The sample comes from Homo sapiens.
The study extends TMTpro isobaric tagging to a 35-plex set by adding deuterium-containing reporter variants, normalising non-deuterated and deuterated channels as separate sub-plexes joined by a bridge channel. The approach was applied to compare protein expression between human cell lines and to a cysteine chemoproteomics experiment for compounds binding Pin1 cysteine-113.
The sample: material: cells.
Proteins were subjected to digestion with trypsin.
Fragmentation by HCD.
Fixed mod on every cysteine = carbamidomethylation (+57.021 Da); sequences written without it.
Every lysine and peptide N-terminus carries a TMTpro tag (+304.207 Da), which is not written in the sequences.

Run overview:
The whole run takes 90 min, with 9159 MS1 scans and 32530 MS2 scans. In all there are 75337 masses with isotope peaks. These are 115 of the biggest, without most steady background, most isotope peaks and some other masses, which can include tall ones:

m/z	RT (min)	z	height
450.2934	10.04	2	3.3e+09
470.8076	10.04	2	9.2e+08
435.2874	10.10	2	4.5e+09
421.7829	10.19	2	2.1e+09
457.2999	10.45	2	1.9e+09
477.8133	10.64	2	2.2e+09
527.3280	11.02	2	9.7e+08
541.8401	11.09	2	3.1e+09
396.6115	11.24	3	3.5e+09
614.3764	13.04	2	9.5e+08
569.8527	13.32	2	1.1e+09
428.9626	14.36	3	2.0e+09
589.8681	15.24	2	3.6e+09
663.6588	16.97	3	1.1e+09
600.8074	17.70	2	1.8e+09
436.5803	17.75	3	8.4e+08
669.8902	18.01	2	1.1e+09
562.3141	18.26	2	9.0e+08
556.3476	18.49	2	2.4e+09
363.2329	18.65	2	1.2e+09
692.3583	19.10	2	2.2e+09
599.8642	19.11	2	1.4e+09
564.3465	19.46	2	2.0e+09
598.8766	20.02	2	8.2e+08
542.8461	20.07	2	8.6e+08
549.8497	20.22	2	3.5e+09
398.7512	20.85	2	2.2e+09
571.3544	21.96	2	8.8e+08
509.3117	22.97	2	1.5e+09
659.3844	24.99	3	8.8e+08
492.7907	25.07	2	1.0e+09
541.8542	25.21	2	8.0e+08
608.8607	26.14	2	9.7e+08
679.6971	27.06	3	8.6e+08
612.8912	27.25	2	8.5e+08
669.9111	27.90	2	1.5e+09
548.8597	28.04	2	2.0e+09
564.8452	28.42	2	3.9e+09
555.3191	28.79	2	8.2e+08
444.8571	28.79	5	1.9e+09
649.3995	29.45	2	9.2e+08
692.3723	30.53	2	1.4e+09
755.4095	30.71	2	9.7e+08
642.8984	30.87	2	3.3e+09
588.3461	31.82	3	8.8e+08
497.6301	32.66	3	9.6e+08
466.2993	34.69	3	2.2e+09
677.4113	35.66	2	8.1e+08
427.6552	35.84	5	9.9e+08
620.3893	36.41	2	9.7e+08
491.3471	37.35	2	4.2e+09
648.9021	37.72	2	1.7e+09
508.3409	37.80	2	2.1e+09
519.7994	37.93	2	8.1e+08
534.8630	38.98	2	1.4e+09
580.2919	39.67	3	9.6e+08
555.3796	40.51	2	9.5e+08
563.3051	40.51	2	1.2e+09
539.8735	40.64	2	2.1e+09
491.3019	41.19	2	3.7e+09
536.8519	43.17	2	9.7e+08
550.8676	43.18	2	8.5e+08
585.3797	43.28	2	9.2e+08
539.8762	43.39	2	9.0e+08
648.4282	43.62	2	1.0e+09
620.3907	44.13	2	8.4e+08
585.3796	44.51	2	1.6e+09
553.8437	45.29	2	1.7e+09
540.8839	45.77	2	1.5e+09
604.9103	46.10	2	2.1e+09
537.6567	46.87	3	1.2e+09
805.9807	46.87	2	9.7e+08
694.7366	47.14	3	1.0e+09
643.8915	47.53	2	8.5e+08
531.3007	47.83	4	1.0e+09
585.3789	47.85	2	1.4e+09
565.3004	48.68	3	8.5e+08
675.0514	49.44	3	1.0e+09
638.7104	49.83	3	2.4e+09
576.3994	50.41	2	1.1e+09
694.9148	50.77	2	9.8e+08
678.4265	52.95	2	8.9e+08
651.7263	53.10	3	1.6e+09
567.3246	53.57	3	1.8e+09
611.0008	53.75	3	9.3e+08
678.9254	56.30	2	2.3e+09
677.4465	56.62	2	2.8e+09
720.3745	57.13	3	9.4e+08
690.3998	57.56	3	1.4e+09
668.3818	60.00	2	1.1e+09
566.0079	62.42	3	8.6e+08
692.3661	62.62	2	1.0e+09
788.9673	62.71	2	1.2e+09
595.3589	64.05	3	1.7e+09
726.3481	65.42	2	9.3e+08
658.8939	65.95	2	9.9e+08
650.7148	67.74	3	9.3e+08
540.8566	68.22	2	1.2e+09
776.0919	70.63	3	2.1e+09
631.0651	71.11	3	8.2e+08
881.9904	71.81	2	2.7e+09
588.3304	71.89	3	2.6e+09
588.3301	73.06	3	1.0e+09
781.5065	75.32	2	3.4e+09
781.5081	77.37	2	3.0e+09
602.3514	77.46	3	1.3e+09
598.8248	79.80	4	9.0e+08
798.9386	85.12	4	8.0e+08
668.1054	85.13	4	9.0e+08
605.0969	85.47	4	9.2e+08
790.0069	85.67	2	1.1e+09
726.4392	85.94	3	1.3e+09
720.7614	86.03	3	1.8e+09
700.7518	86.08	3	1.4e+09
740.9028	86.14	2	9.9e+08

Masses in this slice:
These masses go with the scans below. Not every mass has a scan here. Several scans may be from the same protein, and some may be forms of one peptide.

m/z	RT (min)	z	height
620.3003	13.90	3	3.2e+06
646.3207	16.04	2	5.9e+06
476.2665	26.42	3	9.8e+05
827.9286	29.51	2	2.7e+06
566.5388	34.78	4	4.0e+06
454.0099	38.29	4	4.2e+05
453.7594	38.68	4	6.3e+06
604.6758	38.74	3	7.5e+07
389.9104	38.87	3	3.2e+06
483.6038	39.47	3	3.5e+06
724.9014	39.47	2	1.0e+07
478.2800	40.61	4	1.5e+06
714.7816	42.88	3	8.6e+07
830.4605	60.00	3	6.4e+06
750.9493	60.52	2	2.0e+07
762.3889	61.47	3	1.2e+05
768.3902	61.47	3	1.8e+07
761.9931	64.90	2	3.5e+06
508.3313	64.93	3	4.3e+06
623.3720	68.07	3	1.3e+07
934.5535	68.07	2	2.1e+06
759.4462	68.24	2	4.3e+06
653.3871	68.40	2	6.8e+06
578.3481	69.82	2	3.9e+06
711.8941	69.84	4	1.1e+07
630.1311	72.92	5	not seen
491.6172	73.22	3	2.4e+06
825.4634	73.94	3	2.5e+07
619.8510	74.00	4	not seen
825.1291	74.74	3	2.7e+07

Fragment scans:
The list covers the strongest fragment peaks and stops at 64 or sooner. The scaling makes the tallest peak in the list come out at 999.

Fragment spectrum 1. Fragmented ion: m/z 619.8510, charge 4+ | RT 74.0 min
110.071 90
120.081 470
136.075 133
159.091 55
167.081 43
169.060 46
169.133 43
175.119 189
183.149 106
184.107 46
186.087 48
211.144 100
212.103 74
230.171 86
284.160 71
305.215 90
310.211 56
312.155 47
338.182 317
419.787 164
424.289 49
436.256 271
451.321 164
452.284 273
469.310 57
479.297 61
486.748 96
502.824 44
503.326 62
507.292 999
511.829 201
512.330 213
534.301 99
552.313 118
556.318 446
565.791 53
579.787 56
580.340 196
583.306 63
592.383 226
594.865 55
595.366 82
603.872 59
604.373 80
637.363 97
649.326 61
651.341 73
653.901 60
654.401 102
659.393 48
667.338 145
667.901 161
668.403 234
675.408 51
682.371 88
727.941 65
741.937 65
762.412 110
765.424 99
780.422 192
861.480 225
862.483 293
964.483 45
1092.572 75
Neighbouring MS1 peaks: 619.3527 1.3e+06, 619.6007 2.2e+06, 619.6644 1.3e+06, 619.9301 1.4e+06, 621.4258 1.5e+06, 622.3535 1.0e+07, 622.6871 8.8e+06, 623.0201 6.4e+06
Possible identities:
  TKPSPSQFMPLVVDYR selected as M+3 (99%)
Protein: Polyribonucleotide nucleotidyltransferase 1, mitochondrial (PNPT1, Q8TCS8)
Peaks accounted for: 120.08: F immonium; 136.08: Y immonium; 175.12: y(1); 305.22: cleaved tag; 310.21: int PLV; 338.18: y(2); 419.79: b(2)(2+); 502.82: b(4)-H2O(2+); 503.33: b(4)-H2O(2+)+i; 511.83: b(4)(2+); 512.33: b(4)(2+)+i; 594.87: b(6)-H2O(2+); 595.37: b(6)-NH3(2+); 603.87: b(6)(2+); 604.37: b(6)(2+)+i; 651.34: y(5); 659.39: b(7)-NH3(2+); 667.90: b(7)(2+); 668.40: b(7)(2+)+i; 861.48: y(7); 862.48: y(7)+i

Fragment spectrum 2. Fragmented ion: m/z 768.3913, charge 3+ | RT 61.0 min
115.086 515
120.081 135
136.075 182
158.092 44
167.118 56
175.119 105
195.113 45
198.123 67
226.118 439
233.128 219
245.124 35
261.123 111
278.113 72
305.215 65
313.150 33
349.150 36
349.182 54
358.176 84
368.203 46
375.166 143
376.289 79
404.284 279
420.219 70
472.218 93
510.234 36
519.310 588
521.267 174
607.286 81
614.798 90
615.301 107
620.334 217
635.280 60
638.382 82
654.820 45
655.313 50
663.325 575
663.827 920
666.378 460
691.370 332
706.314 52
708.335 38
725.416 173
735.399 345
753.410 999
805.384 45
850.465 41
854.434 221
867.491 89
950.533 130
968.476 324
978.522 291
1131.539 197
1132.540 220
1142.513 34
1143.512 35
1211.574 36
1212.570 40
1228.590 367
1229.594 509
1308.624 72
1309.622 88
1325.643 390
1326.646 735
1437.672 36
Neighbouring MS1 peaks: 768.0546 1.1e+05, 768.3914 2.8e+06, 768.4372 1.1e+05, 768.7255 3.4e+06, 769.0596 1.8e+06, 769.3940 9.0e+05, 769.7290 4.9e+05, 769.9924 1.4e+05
Possible identities:
  VDFSPQPPYNYAVTASSR (99%)
Protein: U3 small nucleolar RNA-associated protein 15 homolog (UTP15, Q8TED0)
Peaks accounted for: 120.08: F immonium; 136.08: Y immonium; 158.09: y(1)-NH3; 167.12: int PP-CO; 175.12: y(1); 195.11: int PP; 198.12: int PQ-CO; 226.12: int PQ; 233.13: int PY-CO; 245.12: y(2)-NH3; 261.12: int PY; 278.11: int YN; 305.22: cleaved tag; 313.15: int SPQ; 349.15: int NYA; 349.18: y(3); 358.18: int PPY; 375.17: int PYN; 376.29: a(1); 404.28: b(1); 420.22: y(4); 472.22: int PPYN; 519.31: b(2); 521.27: y(5); 614.80: y(11)(2+); 615.30: y(11)(2+)+i; 620.33: y(6); 635.28: int PPYNY; 638.38: a(3); 663.33: y(12)(2+); 663.83: y(12)(2+)+i; 666.38: b(3); 691.37: y(7); 706.31: int PPYNYA; 708.34: int PYNYAV; 725.42: a(4); 735.40: b(4)-H2O; 753.41: b(4); 850.47: b(5); 854.43: y(8); 968.48: y(9); 978.52: b(6); 1131.54: y(10); 1132.54: y(10)+i; 1211.57: y(11)-NH3; 1212.57: y(11)-NH3+i; 1228.59: y(11); 1229.59: y(11)+i; 1308.62: y(12)-NH3; 1309.62: y(12)-NH3+i; 1325.64: y(12)

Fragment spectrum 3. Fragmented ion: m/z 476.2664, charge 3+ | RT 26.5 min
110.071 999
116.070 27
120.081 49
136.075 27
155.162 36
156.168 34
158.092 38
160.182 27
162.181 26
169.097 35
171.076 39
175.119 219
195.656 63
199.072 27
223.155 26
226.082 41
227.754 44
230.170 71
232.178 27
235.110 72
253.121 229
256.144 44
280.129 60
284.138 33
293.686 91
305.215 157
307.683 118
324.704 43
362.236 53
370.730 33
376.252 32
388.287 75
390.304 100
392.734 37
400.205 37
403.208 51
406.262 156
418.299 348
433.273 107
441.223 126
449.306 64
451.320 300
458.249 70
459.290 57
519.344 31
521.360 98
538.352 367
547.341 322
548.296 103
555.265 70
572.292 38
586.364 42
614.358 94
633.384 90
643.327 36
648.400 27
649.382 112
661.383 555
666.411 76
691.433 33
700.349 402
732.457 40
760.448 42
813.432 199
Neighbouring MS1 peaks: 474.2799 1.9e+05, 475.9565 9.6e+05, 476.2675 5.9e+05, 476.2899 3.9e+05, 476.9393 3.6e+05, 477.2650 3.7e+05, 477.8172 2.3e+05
Possible identities:
  TAHLGANPWR (99%)
Protein: Platelet glycoprotein Ib beta chain (GP1BB, P13224)
Peaks accounted for: 110.07: H immonium; 158.09: y(1)-NH3; 175.12: y(1); 305.22: cleaved tag; 307.68: b(3)(2+); 392.73: b(5)(2+); 406.26: b(1); 441.22: y(3)-NH3; 449.31: a(2); 458.25: y(3); 459.29: b(2)-H2O; 555.27: y(4)-NH3; 572.29: y(4); 586.36: a(3); 614.36: b(3); 643.33: y(5); 700.35: y(6); 813.43: y(7)

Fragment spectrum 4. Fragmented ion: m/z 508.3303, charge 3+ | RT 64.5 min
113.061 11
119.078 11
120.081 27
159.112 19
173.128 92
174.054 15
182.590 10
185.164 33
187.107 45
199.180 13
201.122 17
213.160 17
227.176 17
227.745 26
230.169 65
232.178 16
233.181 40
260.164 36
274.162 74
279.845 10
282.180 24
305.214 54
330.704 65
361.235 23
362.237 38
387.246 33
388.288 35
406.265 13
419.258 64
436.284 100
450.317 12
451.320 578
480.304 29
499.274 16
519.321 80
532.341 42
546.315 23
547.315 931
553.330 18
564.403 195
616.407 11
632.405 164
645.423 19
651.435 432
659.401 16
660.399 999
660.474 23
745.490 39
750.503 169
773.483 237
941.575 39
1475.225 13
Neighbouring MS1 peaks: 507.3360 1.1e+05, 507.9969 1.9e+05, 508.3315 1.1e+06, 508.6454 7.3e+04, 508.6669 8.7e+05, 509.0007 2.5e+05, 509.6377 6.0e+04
Possible identities:
  GGQLLVSLK (99%)
Protein: U3 small nucleolar RNA-associated protein 15 homolog (UTP15, Q8TED0)
Peaks accounted for: 159.11: int VS-CO; 173.13: int SL-CO; 185.16: int LV-CO; 187.11: int VS; 199.18: int LL-CO; 201.12: int SL; 213.16: int LV; 227.18: int LL; 305.21: cleaved tag; 362.24: b(1); 419.26: b(2); 451.32: y(1); 519.32: a(3); 547.32: b(3); 564.40: y(2); 632.41: a(4); 651.44: y(3); 660.40: b(4); 745.49: a(5); 750.50: y(4); 773.48: b(5); 941.58: b(7)-H2O

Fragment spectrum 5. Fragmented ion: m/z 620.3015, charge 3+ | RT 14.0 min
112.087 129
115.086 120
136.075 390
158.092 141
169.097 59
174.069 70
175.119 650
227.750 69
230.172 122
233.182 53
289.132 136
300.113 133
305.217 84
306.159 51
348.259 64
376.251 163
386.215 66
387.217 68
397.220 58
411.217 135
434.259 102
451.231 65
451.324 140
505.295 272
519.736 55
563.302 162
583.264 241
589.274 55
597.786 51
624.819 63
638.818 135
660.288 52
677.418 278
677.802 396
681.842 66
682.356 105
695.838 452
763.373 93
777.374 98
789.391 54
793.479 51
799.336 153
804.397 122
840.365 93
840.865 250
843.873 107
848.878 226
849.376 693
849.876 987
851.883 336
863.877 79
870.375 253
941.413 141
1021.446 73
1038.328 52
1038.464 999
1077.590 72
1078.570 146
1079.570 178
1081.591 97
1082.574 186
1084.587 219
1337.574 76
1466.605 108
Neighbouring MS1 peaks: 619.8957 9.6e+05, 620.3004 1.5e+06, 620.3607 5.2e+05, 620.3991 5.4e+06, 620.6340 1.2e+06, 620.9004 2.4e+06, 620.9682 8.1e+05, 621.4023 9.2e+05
Possible identities:
  AECRPAASENYMR (99%)
Protein: General transcription factor IIF subunit 2 (GTF2F2, P13984)
Peaks accounted for: 112.09: R-NH3 immonium; 136.08: Y immonium; 158.09: y(1)-NH3; 169.10: int PA; 175.12: y(1); 289.13: y(2)-NH3; 305.22: cleaved tag; 306.16: y(2); 348.26: a(1); 376.25: b(1); 411.22: b(4)(2+); 451.23: b(5)-NH3(2+); 505.30: b(2); 519.74: y(9)(2+); 583.26: y(4); 589.27: y(10)-NH3(2+); 597.79: y(10)(2+); 638.82: b(9)(2+); 677.80: y(11)(2+); 695.84: b(10)(2+); 777.37: b(11)(2+); 799.34: y(6); 804.40: b(4)-NH3; 870.38: y(7); 941.41: y(8); 1021.45: y(9)-NH3; 1038.46: y(9); 1337.57: y(11)-NH3; 1466.61: y(12)-NH3

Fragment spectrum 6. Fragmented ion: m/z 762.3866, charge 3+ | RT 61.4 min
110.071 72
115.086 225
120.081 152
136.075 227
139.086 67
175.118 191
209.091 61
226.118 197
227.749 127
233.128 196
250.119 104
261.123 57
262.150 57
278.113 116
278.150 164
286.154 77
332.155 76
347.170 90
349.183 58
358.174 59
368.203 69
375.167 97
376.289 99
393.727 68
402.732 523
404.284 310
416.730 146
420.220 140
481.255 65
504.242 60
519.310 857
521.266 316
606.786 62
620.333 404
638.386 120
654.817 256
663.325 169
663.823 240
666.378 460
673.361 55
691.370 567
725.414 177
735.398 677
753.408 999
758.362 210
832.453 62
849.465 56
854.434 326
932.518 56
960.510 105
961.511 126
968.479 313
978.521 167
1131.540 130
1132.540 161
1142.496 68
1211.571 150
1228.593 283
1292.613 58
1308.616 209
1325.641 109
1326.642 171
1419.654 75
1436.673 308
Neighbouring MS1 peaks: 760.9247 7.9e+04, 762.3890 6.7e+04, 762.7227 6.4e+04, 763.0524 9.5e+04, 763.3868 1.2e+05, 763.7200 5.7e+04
Against scan 2, the neutral mass is about 18.01 Da lighter. Shared peaks include scan 2's y(6), y(7), y(8), y(9), y(10), y(11), y(12) and y(12)(2+). Moved by the same mass: that scan's b(4) to 735.40, b(5) to 832.45, b(6) to 960.51.
Possible identities:
  VDFS(-h2o)PQPPYNYAVTASSR (80%)
Protein: U3 small nucleolar RNA-associated protein 15 homolog (UTP15, Q8TED0), if the peptide is right
Peaks accounted for: 120.08: F immonium; 136.08: Y immonium; 175.12: y(1); 226.12: int PQ; 233.13: int PY-CO; 250.12: int YN-CO; 261.12: int PY; 262.15: y(2); 278.11: int YN; 332.16: y(3)-NH3; 349.18: y(3); 358.17: int PPY; 375.17: int PYN; 376.29: a(1); 404.28: b(1); 420.22: y(4); 504.24: y(5)-NH3; 519.31: b(2); 521.27: y(5); 620.33: y(6); 638.39: a(3); 654.82: y(12)-NH3(2+); 663.33: y(12)(2+); 663.82: y(12)(2+)+i; 666.38: b(3); 673.36: y(7)-H2O; 691.37: y(7); 735.40: b(4); 832.45: b(5); 854.43: y(8); 932.52: a(6); 960.51: b(6); 961.51: b(6)+i; 968.48: y(9); 1131.54: y(10); 1132.54: y(10)+i; 1211.57: y(11)-NH3; 1228.59: y(11); 1308.62: y(12)-NH3; 1325.64: y(12); 1326.64: y(12)+i; 1436.67: y(13)-NH3

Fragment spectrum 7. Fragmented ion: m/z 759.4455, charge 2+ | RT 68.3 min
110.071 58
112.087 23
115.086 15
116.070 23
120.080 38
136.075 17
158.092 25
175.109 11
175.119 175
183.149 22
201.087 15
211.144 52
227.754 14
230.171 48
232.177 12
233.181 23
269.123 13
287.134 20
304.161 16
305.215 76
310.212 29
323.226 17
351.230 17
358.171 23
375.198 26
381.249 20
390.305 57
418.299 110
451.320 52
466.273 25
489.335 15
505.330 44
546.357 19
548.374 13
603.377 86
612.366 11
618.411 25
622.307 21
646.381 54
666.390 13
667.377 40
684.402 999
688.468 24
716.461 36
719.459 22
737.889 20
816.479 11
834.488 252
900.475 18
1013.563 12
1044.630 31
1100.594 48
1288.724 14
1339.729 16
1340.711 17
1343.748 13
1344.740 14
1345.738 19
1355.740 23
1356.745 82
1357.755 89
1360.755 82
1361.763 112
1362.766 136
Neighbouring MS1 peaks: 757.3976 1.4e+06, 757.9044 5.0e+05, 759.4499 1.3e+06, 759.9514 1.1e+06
Possible identities:
  LSLTDPLVAER (99%)
Protein: Platelet glycoprotein Ib beta chain (GP1BB, P13224)
Peaks accounted for: 112.09: R-NH3 immonium; 158.09: y(1)-NH3; 175.12: y(1); 183.15: int PL-CO; 201.09: int AE; 211.14: int PL; 287.13: y(2)-NH3; 304.16: y(2); 305.22: cleaved tag; 310.21: int PLV; 358.17: y(3)-NH3; 375.20: y(3); 381.25: int PLVA; 390.31: a(1); 418.30: b(1); 505.33: b(2); 618.41: b(3); 666.39: y(6)-H2O; 667.38: y(6)-NH3; 684.40: y(6); 719.46: b(4); 816.48: b(5)-H2O; 834.49: b(5); 900.48: y(8); 1013.56: y(9); 1044.63: b(7); 1100.59: y(10)

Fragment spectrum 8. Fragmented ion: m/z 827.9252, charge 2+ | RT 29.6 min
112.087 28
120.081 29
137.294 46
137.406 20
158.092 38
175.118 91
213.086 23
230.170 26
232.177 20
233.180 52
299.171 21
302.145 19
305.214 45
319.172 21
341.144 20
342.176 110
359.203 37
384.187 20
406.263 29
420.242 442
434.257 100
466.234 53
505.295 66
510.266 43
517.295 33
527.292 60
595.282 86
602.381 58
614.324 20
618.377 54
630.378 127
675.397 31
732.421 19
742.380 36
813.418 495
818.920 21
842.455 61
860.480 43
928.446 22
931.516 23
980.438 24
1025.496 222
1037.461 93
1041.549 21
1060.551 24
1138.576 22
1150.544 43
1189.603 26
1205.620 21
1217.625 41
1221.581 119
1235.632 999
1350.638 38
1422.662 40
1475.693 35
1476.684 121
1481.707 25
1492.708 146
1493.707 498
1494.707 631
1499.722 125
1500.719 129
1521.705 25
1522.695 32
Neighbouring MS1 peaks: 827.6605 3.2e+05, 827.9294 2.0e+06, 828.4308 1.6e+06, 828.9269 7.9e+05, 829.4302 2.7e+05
Possible identities:
  EALGGQAEEFSGR (99%)
Protein: Cytochrome P450 2S1 (CYP2S1, Q96SQ9)
Peaks accounted for: 112.09: R-NH3 immonium; 120.08: F immonium; 158.09: y(1)-NH3; 175.12: y(1); 302.15: y(3)-NH3; 305.21: cleaved tag; 319.17: y(3); 406.26: a(1); 434.26: b(1); 466.23: y(4); 505.30: b(2); 595.28: y(5); 618.38: b(3); 675.40: b(4); 732.42: b(5); 818.92: precursor-H2O(2+); 860.48: b(6); 931.52: b(7); 980.44: y(9); 1037.46: y(10); 1060.55: b(8); 1150.54: y(11); 1189.60: b(9); 1221.58: y(12)
Probably co-isolated: DPLPDAGASPAPSR, charge 2, m/z 827.94; its peaks: 359.20: y(3); 517.30: b(2); 527.29: y(5); 614.32: y(6); 630.38: b(3); 742.38: y(8); 813.42: y(9); 842.46: b(5); 928.45: y(10); 1025.50: y(11); 1041.55: b(8); 1138.58: y(12); 1235.63: y(13)

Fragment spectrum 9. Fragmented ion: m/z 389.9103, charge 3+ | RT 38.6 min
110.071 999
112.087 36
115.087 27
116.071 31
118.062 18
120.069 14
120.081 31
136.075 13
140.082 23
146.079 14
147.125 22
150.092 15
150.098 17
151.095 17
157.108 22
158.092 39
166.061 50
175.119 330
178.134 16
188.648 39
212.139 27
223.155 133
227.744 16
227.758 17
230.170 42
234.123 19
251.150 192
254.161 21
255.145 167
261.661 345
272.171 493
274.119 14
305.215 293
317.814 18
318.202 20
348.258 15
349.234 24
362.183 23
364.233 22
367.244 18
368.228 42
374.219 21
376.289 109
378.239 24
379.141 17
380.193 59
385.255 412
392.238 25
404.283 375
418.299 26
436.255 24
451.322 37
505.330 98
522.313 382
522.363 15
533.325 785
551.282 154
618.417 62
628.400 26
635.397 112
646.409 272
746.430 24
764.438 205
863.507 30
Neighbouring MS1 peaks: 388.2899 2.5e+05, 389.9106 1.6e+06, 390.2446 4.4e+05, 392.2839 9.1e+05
Possible identities:
  VEIHLPR (99%)
Protein: Phosphorylase b kinase regulatory subunit alpha, skeletal muscle isoform (PHKA1, P46020)
Peaks accounted for: 110.07: H immonium; 112.09: R-NH3 immonium; 157.11: y(1)-H2O; 158.09: y(1)-NH3; 175.12: y(1); 223.16: int IH-CO; 251.15: int IH; 254.16: y(2)-H2O; 255.15: y(2)-NH3; 261.66: y(4)(2+); 272.17: y(2); 305.22: cleaved tag; 318.20: y(5)(2+); 362.18: int EIH-H2O; 364.23: int IHL; 367.24: y(3)-H2O; 368.23: y(3)-NH3; 376.29: a(1); 380.19: int EIH; 385.26: y(3); 392.24: b(4)(2+); 404.28: b(1); 505.33: a(2); 522.31: y(4); 533.33: b(2); 618.42: a(3); 628.40: b(3)-H2O; 635.40: y(5); 646.41: b(3); 746.43: y(6)-H2O; 764.44: y(6)

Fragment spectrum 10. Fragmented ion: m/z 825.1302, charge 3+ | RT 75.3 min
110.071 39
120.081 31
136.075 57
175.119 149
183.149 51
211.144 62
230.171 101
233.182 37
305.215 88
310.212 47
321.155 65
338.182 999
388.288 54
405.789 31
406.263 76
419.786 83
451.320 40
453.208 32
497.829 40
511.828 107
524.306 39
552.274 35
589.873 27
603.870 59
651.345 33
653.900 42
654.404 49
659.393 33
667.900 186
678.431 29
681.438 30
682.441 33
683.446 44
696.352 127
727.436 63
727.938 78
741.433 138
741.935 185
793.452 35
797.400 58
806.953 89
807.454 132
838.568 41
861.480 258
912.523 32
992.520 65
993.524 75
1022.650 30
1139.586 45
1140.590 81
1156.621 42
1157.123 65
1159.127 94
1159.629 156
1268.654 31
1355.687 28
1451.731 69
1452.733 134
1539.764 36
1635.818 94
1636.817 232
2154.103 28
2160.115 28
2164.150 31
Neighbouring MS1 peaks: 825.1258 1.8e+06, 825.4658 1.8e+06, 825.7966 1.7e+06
Possible identities:
  TKPSPSQFMPLVVDYR (99%)
Protein: Polyribonucleotide nucleotidyltransferase 1, mitochondrial (PNPT1, Q8TCS8)
Peaks accounted for: 120.08: F immonium; 136.08: Y immonium; 175.12: y(1); 183.15: int PL-CO; 211.14: int PL; 305.22: cleaved tag; 310.21: int PLV; 321.16: y(2)-NH3; 338.18: y(2); 406.26: b(1); 419.79: b(2)(2+); 453.21: y(3); 511.83: b(4)(2+); 524.31: int PLVVD; 552.27: y(4); 603.87: b(6)(2+); 651.35: y(5); 659.39: b(7)-NH3(2+); 667.90: b(7)(2+); 741.43: b(8)(2+); 741.94: b(8)(2+)+i; 806.95: b(9)(2+); 807.45: b(9)(2+)+i; 838.57: b(2); 861.48: y(7); 992.52: y(8); 993.52: y(8)+i; 1022.65: b(4); 1139.59: y(9); 1451.73: y(12); 1635.82: y(14)

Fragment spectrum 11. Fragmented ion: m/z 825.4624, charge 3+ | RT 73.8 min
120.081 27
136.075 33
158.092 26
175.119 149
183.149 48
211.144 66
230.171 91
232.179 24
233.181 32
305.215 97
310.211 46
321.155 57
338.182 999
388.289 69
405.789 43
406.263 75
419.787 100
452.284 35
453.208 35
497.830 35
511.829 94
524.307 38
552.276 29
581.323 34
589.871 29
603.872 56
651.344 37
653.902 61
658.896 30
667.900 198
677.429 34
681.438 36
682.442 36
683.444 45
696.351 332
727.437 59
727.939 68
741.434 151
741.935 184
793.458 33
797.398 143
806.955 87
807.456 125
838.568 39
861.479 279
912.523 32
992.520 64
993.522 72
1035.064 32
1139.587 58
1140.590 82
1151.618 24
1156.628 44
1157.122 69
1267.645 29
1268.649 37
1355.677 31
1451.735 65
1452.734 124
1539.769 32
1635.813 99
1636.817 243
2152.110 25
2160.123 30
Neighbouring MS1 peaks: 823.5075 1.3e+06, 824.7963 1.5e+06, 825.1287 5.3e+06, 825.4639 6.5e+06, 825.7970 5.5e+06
Possible identities:
  TKPSPSQFMPLVVDYR selected as M+1 (90%)
Protein: Polyribonucleotide nucleotidyltransferase 1, mitochondrial (PNPT1, Q8TCS8)
Peaks accounted for: 120.08: F immonium; 136.08: Y immonium; 158.09: y(1)-NH3; 175.12: y(1); 183.15: int PL-CO; 211.14: int PL; 305.22: cleaved tag; 310.21: int PLV; 321.16: y(2)-NH3; 338.18: y(2); 406.26: b(1); 419.79: b(2)(2+); 453.21: y(3); 511.83: b(4)(2+); 524.31: int PLVVD; 552.28: y(4); 603.87: b(6)(2+); 651.34: y(5); 658.90: b(7)-H2O(2+); 667.90: b(7)(2+); 741.43: b(8)(2+); 741.94: b(8)(2+)+i; 806.96: b(9)(2+); 807.46: b(9)(2+)+i; 838.57: b(2); 861.48: y(7); 992.52: y(8); 993.52: y(8)+i; 1139.59: y(9); 1140.59: y(9)+i; 1267.65: y(10); 1268.65: y(10)+i; 1451.74: y(12); 1452.73: y(12)+i; 1635.81: y(14); 1636.82: y(14)+i

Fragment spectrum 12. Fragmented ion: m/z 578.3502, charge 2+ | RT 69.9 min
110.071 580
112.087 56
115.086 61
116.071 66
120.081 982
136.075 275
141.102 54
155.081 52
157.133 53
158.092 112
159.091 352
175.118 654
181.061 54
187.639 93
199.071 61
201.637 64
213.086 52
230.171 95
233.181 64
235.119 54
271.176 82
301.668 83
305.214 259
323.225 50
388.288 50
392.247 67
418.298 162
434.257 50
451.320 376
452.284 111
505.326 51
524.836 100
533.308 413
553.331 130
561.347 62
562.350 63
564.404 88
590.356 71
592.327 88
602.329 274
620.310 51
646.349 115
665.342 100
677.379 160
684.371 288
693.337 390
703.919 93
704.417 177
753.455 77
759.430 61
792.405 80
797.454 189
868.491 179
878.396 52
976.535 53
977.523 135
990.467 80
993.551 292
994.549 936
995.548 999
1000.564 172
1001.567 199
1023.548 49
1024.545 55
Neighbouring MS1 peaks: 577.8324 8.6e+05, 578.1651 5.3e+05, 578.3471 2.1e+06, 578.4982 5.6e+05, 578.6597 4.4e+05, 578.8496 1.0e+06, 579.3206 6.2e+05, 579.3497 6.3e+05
Possible identities:
  FTMLALR (99%)
Protein: Cytochrome P450 2S1 (CYP2S1, Q96SQ9)
Peaks accounted for: 112.09: R-NH3 immonium; 120.08: F immonium; 158.09: y(1)-NH3; 175.12: y(1); 271.18: y(2)-NH3; 305.21: cleaved tag; 452.28: b(1); 553.33: b(2); 684.37: b(3); 704.42: y(6); 797.45: b(4); 868.49: b(5)

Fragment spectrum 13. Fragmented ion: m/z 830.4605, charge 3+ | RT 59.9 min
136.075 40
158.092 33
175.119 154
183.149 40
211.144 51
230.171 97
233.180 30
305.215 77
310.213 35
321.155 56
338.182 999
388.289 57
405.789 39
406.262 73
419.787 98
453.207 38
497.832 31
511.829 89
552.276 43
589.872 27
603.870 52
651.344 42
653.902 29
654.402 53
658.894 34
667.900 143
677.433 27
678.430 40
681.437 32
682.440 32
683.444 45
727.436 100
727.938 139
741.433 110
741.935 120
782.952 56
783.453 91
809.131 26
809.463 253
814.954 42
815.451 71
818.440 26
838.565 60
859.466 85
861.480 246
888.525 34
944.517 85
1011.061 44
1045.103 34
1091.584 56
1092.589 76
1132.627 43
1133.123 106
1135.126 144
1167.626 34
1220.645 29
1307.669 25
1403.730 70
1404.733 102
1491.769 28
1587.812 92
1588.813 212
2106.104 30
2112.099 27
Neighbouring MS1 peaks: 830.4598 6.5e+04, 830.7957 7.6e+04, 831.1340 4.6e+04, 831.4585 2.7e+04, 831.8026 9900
Against scan 10, this peptide measures about 15.99 Da heavier. The peaks in common include scan 10's b(7)(2+), b(8)(2+), y(1), y(2), y(3), y(4), y(5) and y(7). Shifted by that mass, divided by the ion's charge: scan 10's b(9)(2+) to 814.95.
Possible identities:
  TKPSPSQFM(ox)PLVVDYR (99%)
Protein: Polyribonucleotide nucleotidyltransferase 1, mitochondrial (PNPT1, Q8TCS8)
Peaks accounted for: 136.08: Y immonium; 158.09: y(1)-NH3; 175.12: y(1); 183.15: int PL-CO; 211.14: int PL; 305.22: cleaved tag; 310.21: int PLV; 321.16: y(2)-NH3; 338.18: y(2); 406.26: b(1); 419.79: b(2)(2+); 453.21: y(3); 511.83: b(4)(2+); 552.28: y(4); 603.87: b(6)(2+); 651.34: y(5); 658.89: b(7)-H2O(2+); 667.90: b(7)(2+); 741.43: b(8)(2+); 741.94: b(8)(2+)+i; 809.13: precursor-CH4SO(3+); 814.95: b(9)(2+); 815.45: b(9)(2+)+i; 838.57: b(2); 861.48: y(7); 944.52: y(8)-CH4SO; 1091.58: y(9)-CH4SO; 1092.59: y(9)-CH4SO+i; 1403.73: y(12)-CH4SO; 1404.73: y(12)-CH4SO+i; 1587.81: y(14)-CH4SO

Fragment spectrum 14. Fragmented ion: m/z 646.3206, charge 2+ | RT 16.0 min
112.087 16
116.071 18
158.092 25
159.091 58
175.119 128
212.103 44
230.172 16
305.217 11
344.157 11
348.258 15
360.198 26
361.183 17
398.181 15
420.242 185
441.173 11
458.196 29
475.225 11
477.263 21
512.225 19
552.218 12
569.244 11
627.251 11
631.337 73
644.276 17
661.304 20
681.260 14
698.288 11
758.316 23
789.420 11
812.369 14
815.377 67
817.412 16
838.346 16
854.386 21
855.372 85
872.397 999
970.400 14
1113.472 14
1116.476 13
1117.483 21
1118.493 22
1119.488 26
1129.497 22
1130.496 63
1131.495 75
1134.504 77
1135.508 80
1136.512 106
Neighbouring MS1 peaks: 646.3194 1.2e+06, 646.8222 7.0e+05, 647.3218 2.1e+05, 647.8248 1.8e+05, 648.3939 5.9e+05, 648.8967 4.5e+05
Possible identities:
  DPNWNGER (99%)
Protein: Protein CASC3 (CASC3, O15234)
Peaks accounted for: 112.09: R-NH3 immonium; 158.09: y(1)-NH3; 159.09: W immonium; 175.12: y(1); 212.10: int PN; 305.22: cleaved tag; 344.16: y(3)-NH3; 361.18: y(3); 398.18: int PNW; 420.24: b(1); 458.20: y(4)-NH3; 475.23: y(4); 512.23: int PNWN; 569.24: int PNWNG; 631.34: b(3); 644.28: y(5)-NH3; 661.30: y(5); 698.29: int PNWNGE; 758.32: y(6)-NH3; 789.42: a(4); 817.41: b(4); 854.39: y(7)-H2O; 855.37: y(7)-NH3; 872.40: y(7)

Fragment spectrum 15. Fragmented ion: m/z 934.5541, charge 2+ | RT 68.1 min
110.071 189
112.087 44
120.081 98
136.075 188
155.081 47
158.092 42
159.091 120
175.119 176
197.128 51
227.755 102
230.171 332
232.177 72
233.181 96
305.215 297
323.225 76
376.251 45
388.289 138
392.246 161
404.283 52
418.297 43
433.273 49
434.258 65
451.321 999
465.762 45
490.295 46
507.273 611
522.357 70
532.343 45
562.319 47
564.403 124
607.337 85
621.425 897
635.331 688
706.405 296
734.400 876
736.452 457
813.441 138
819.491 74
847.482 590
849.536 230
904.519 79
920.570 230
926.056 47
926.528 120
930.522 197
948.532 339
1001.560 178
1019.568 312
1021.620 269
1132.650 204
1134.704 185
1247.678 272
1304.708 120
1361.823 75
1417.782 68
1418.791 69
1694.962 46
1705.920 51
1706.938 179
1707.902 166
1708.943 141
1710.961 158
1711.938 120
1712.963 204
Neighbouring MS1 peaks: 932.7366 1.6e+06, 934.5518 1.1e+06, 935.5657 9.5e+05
Possible identities:
  SDQVITAIN(deam)GIK (99%)
Protein: Polyribonucleotide nucleotidyltransferase 1, mitochondrial (PNPT1, Q8TCS8)
Peaks accounted for: 305.22: cleaved tag; 392.25: b(1); 451.32: y(1); 507.27: b(2); 564.40: y(2); 607.34: a(3); 621.43: y(3); 635.33: b(3); 706.41: a(4); 734.40: b(4); 736.45: y(4); 819.49: a(5); 847.48: b(5); 849.54: y(5); 920.57: y(6); 930.52: b(6)-H2O; 948.53: b(6); 1001.56: b(7)-H2O; 1019.57: b(7); 1021.62: y(7); 1132.65: b(8); 1134.70: y(8); 1247.68: b(9); 1304.71: b(10); 1361.82: y(10); 1417.78: b(11); 1418.79: b(11)+i

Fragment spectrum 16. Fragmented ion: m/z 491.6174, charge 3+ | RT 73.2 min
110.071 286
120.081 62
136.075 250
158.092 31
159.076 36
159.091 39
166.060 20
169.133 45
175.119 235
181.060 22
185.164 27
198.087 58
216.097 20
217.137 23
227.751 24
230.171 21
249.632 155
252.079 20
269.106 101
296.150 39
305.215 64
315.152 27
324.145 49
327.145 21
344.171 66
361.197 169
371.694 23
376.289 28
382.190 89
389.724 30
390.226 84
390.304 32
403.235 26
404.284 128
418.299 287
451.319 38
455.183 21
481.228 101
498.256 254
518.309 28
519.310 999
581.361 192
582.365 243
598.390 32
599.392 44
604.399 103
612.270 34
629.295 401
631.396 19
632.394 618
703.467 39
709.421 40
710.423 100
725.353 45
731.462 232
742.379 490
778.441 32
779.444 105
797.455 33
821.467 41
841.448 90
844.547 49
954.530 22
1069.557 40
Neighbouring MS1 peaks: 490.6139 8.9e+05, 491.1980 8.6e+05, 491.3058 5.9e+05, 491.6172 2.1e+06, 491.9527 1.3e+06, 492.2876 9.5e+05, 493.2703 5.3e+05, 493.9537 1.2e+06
Possible identities:
  VDLVLMHWR (99%)
Protein: DnaJ homolog subfamily C member 13 (DNAJC13, O75165)
Peaks accounted for: 110.07: H immonium; 158.09: y(1)-NH3; 159.09: W immonium; 175.12: y(1); 249.63: y(3)(2+); 269.11: int MH; 296.15: int HW-CO; 305.22: cleaved tag; 315.15: y(4)(2+); 324.15: int HW; 344.17: y(2)-NH3; 361.20: y(2); 371.69: y(5)(2+); 376.29: a(1); 382.19: int LMH; 404.28: b(1); 455.18: int MHW; 481.23: y(3)-NH3; 498.26: y(3); 519.31: b(2); 604.40: a(3); 612.27: y(4)-NH3; 629.30: y(4); 632.39: b(3); 703.47: a(4); 725.35: y(5)-NH3; 731.46: b(4); 742.38: y(5); 841.45: y(6); 844.55: b(5); 954.53: y(7); 1069.56: y(8)

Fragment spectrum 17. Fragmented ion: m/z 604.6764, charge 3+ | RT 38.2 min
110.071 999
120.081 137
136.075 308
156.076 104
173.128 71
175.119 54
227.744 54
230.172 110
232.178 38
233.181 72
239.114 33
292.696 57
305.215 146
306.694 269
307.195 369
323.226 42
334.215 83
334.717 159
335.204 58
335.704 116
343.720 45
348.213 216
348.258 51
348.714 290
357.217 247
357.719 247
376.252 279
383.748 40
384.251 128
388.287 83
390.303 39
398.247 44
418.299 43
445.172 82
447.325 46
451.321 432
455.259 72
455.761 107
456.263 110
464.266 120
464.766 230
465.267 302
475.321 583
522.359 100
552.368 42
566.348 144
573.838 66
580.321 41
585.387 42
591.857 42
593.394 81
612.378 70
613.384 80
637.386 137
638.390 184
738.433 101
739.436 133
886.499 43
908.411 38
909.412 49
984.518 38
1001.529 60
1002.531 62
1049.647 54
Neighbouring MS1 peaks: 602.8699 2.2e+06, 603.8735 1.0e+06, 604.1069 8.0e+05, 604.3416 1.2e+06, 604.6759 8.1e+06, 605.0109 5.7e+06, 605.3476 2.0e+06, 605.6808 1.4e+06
Possible identities:
  AVHTVDFTADK (99%)
Protein: U3 small nucleolar RNA-associated protein 15 homolog (UTP15, Q8TED0)
Peaks accounted for: 110.07: H immonium; 120.08: F immonium; 239.11: int HT; 305.22: cleaved tag; 306.69: b(3)(2+); 348.21: b(4)-H2O(2+); 348.26: a(1); 357.22: b(4)(2+); 376.25: b(1); 447.33: a(2); 451.32: y(1); 455.26: b(6)-H2O(2+); 464.27: b(6)(2+); 475.32: b(2); 566.35: y(2); 612.38: b(3); 637.39: y(3); 738.43: y(4)

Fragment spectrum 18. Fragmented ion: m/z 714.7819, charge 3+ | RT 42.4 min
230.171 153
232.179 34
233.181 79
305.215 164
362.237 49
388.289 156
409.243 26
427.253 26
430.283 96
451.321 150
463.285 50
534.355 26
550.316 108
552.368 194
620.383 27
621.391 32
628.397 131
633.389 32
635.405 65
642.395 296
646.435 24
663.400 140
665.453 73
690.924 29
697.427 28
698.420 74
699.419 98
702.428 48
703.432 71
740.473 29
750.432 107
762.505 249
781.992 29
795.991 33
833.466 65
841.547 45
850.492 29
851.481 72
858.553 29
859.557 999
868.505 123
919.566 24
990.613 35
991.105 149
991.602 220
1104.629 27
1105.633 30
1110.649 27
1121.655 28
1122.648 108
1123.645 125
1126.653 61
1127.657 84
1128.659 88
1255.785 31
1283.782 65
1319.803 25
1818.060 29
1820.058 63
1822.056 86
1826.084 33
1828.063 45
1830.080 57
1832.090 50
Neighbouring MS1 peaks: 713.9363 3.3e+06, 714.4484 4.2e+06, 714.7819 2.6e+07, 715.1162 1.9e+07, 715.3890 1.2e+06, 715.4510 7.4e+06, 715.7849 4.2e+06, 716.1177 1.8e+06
Possible identities:
  GTSISTKPPLTK (99%)
Protein: Replication factor C subunit 4 (RFC4, P35249)
Peaks accounted for: 305.22: cleaved tag; 362.24: b(1); 409.24: int PPLT; 430.28: y(5)(2+); 451.32: y(1); 463.29: b(2); 534.36: y(2)-H2O; 550.32: b(3); 552.37: y(2); 621.39: int STK; 633.39: b(7)-H2O(2+); 635.41: a(4); 642.40: b(7)(2+); 646.44: y(6)(2+); 663.40: b(4); 665.45: y(3); 690.92: b(8)(2+); 740.47: y(8)(2+); 750.43: b(5); 762.51: y(4); 795.99: b(10)(2+); 833.47: b(6)-H2O; 841.55: y(5)-H2O; 851.48: b(6); 859.56: y(5); 1255.79: a(7); 1283.78: b(7)

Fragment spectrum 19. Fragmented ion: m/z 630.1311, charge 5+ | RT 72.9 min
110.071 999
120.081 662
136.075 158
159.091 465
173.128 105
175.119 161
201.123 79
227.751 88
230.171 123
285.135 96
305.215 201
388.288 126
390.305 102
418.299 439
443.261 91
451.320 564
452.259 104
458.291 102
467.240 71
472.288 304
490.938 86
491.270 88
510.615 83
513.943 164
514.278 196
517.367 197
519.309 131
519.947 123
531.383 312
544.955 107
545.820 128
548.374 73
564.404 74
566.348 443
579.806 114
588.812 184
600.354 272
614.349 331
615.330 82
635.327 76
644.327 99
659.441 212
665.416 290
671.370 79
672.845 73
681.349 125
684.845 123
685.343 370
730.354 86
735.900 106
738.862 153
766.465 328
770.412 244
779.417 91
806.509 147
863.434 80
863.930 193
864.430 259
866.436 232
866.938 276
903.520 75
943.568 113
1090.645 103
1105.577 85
Possible identities:
  LIQFHFHWGSLDGQGSEHTVDK (99%)
Protein: Carbonic anhydrase 2 (CA2, P00918)
Peaks accounted for: 110.07: H immonium; 120.08: F immonium; 159.09: W immonium; 173.13: int SL-CO; 201.12: int SL; 285.14: int FH; 305.22: cleaved tag; 390.31: a(1); 418.30: b(1); 443.26: y(5)-H2O(2+); 451.32: y(1); 452.26: y(5)(2+); 472.29: b(5)(2+); 490.94: b(9)(3+); 491.27: b(9)(3+)+i; 519.95: b(10)(3+); 531.38: b(2); 545.82: b(6)(2+); 566.35: y(2); 579.81: y(8)-H2O(2+); 588.81: y(8)(2+); 614.35: b(7)(2+); 644.33: y(9)-NH3(2+); 659.44: b(3); 665.42: y(3); 672.85: y(10)-NH3(2+); 681.35: y(10)(2+); 730.35: y(11)-NH3(2+); 735.90: b(9)(2+); 738.86: y(11)(2+); 766.47: y(4); 770.41: b(10)-H2O(2+); 779.42: b(10)(2+); 806.51: b(4); 903.52: y(5); 943.57: b(5); 1090.65: b(6)

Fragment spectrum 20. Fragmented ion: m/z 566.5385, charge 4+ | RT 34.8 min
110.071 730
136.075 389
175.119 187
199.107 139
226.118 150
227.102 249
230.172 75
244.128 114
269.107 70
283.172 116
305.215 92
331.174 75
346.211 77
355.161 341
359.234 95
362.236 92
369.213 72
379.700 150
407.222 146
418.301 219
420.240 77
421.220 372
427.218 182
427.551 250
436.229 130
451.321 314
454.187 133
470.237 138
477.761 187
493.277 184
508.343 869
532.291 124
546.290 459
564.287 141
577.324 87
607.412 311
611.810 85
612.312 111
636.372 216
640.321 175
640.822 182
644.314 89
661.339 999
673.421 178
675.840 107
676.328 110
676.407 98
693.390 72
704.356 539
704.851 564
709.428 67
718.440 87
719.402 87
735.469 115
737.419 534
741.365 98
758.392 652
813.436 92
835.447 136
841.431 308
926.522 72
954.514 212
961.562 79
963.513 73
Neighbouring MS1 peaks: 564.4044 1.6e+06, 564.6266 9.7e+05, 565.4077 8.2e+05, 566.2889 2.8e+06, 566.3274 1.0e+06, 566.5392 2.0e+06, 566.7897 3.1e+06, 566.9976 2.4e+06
Possible identities:
  GMPNHIHMGAGPPPQFNR selected as M+1 (99%)
Protein: Protein CASC3 (CASC3, O15234)
Peaks accounted for: 110.07: H immonium; 175.12: y(1); 226.12: int PQ; 269.11: int HM; 305.22: cleaved tag; 331.17: y(5)(2+); 362.24: b(1); 379.70: y(6)(2+); 421.22: b(5)(2+); 427.22: b(9)(3+); 427.55: b(9)(3+)+i; 436.23: y(3); 470.24: int PPQF; 477.76: b(6)(2+); 493.28: b(2); 546.29: b(7)(2+); 564.29: y(4); 611.81: b(8)(2+); 612.31: b(8)(2+)+i; 640.32: b(9)(2+); 640.82: b(9)(2+)+i; 644.31: y(5)-NH3; 661.34: y(5); 675.84: b(10)(2+); 704.36: b(11)(2+); 704.85: b(11)(2+)+i; 741.37: y(6)-NH3; 758.39: y(6); 813.44: a(5); 841.43: b(5); 926.52: a(6); 954.51: b(6)

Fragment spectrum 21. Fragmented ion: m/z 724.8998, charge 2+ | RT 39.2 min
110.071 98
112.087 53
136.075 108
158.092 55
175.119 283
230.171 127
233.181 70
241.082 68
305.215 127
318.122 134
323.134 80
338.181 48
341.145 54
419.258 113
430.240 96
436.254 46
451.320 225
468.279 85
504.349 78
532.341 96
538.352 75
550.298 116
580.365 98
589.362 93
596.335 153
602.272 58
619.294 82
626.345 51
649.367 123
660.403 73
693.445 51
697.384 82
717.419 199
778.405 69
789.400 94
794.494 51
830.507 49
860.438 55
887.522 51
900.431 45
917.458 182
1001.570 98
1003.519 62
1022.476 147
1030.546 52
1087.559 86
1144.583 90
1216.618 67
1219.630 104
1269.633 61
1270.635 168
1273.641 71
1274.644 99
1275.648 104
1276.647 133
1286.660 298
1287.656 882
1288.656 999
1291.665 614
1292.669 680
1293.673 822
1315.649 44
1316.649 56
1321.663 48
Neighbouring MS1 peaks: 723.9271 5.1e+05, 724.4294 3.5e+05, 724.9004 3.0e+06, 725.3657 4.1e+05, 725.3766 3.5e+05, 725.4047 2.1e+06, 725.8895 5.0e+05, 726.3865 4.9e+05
Possible identities:
  GGIGAGLGGGLCR (99%)
Protein: BTB/POZ domain-containing protein KCTD5 (KCTD5, Q9NXV2)
Peaks accounted for: 112.09: R-NH3 immonium; 158.09: y(1)-NH3; 175.12: y(1); 305.22: cleaved tag; 318.12: y(2)-NH3; 419.26: b(2); 504.35: a(3); 532.34: b(3); 589.36: b(4); 602.27: y(6)-NH3; 619.29: y(6); 660.40: b(5); 717.42: b(6); 789.40: y(8); 830.51: b(7); 860.44: y(9); 887.52: b(8); 900.43: y(10)-NH3; 917.46: y(10); 1001.57: b(10); 1030.55: y(11); 1087.56: y(12)

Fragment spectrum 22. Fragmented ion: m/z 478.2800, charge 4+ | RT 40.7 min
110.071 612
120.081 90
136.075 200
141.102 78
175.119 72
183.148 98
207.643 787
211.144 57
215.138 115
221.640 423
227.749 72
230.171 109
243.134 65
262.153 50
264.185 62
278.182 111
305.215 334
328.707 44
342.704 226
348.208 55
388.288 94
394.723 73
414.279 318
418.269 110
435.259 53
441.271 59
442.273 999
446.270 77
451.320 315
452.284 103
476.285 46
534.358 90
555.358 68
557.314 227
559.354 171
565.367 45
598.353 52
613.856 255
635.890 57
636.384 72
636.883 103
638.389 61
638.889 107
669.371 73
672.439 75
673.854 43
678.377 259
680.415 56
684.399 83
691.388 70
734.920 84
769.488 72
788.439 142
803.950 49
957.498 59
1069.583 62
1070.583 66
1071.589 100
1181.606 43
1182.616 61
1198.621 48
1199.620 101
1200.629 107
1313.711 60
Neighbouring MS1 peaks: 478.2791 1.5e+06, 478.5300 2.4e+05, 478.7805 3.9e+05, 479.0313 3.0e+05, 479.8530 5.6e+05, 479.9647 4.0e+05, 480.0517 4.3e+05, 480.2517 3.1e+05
Possible identities:
  HLELYDRDLK (99%)
Protein: U3 small nucleolar RNA-associated protein 15 homolog (UTP15, Q8TED0)
Peaks accounted for: 110.07: H immonium; 136.08: Y immonium; 215.14: int LE-CO; 221.64: b(1)(2+); 243.13: int LE; 278.18: b(2)(2+); 305.22: cleaved tag; 342.70: b(3)(2+); 414.28: a(1); 418.27: y(4)(2+); 442.27: b(1); 451.32: y(1); 555.36: b(2); 557.31: y(6)(2+); 613.86: y(7)(2+); 669.37: y(8)-H2O(2+); 673.85: b(8)(2+); 678.38: y(8)(2+); 684.40: b(3); 734.92: y(9)(2+)

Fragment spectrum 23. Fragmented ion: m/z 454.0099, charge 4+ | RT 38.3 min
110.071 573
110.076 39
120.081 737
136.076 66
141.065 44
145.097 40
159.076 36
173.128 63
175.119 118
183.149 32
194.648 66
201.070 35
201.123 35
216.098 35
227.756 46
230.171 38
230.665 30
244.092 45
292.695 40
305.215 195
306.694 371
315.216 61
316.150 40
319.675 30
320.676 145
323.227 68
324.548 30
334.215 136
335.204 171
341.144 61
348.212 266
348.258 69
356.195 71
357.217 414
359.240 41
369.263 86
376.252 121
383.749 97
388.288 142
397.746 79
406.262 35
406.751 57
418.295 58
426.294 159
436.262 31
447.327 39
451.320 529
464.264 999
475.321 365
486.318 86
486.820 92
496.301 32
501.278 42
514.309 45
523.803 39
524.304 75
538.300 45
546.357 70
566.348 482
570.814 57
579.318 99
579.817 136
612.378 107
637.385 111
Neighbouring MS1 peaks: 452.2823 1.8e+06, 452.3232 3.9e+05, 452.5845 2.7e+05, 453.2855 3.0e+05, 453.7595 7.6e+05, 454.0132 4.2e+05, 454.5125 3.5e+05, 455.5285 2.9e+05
Possible identities:
  AVHTVDFTADK selected as M+1 (99%)
Protein: U3 small nucleolar RNA-associated protein 15 homolog (UTP15, Q8TED0)
Peaks accounted for: 110.07: H immonium; 120.08: F immonium; 173.13: int TV-CO; 201.12: int TV; 305.22: cleaved tag; 306.69: b(3)(2+); 316.15: int TVD; 348.21: b(4)-H2O(2+); 348.26: a(1); 357.22: b(4)(2+); 376.25: b(1); 397.75: b(5)-H2O(2+); 406.75: b(5)(2+); 447.33: a(2); 451.32: y(1); 464.26: b(6)(2+); 475.32: b(2); 566.35: y(2); 579.32: b(8)-H2O(2+); 579.82: b(8)-H2O(2+)+i; 612.38: b(3); 637.39: y(3)

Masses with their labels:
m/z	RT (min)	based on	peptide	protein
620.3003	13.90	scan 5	AECRPAASENYMR	GTF2F2
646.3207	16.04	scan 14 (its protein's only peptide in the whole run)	DPNWNGER	CASC3 (rests on one peptide)
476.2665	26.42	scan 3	TAHLGANPWR	GP1BB
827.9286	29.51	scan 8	EALGGQAEEFSGR	CYP2S1
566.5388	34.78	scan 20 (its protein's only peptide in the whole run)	GMPNHIHMGAGPPPQFNR selected as M+1	CASC3 (rests on one peptide)
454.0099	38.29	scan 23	AVHTVDFTADK selected as M+1	UTP15
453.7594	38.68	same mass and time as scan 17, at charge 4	AVHTVDFTADK	UTP15
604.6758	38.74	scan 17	AVHTVDFTADK	UTP15
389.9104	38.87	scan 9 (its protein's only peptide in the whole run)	VEIHLPR	PHKA1 (rests on one peptide)
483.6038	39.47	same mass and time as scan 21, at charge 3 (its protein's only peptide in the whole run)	GGIGAGLGGGLCR	KCTD5 (rests on one peptide)
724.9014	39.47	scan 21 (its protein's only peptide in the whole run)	GGIGAGLGGGLCR	KCTD5 (rests on one peptide)
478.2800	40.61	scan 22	HLELYDRDLK	UTP15
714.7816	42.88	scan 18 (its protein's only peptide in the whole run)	GTSISTKPPLTK	RFC4 (rests on one peptide)
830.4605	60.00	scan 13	TKPSPSQFM(ox)PLVVDYR	PNPT1
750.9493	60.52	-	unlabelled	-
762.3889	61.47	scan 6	VDFS(-h2o)PQPPYNYAVTASSR (uncertain)	UTP15, if the peptide is right
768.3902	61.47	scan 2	VDFSPQPPYNYAVTASSR	UTP15
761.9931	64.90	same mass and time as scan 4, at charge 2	GGQLLVSLK	UTP15
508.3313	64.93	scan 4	GGQLLVSLK	UTP15
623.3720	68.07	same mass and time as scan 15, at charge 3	SDQVITAIN(deam)GIK	PNPT1
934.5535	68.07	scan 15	SDQVITAIN(deam)GIK	PNPT1
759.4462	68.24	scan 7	LSLTDPLVAER	GP1BB
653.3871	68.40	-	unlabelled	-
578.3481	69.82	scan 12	FTMLALR	CYP2S1
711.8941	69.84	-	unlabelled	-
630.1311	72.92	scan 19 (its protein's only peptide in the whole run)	LIQFHFHWGSLDGQGSEHTVDK	CA2 (rests on one peptide)
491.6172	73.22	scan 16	VDLVLMHWR	DNAJC13
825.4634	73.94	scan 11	TKPSPSQFMPLVVDYR selected as M+1	PNPT1
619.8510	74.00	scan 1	TKPSPSQFMPLVVDYR selected as M+3	PNPT1
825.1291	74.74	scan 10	TKPSPSQFMPLVVDYR	PNPT1

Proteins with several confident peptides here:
- Scans 1, 10, 11, 13 and 15: 2 peptides of Polyribonucleotide nucleotidyltransferase 1, mitochondrial (PNPT1, Q8TCS8). These scans cover residues 88-103 and 408-419 of its 783 residues.
- Scans 2, 4, 17, 22 and 23: 4 peptides of U3 small nucleolar RNA-associated protein 15 homolog (UTP15, Q8TED0). These scans cover residues 44-61, 124-134, 237-245 and 360-369 of its 518 residues. Scan 6 may belong here too.
- Scans 3 and 7: 2 peptides of Platelet glycoprotein Ib beta chain (GP1BB, P13224). These scans cover residues 83-92 and 190-200 of its 206 residues.
- Scans 8 and 12: 2 peptides of Cytochrome P450 2S1 (CYP2S1, Q96SQ9). These scans cover residues 89-101 and 130-136 of its 504 residues.
- Scans 14 and 20: 2 peptides of Protein CASC3 (CASC3, O15234). These scans cover residues 270-277 and 491-508 of its 703 residues.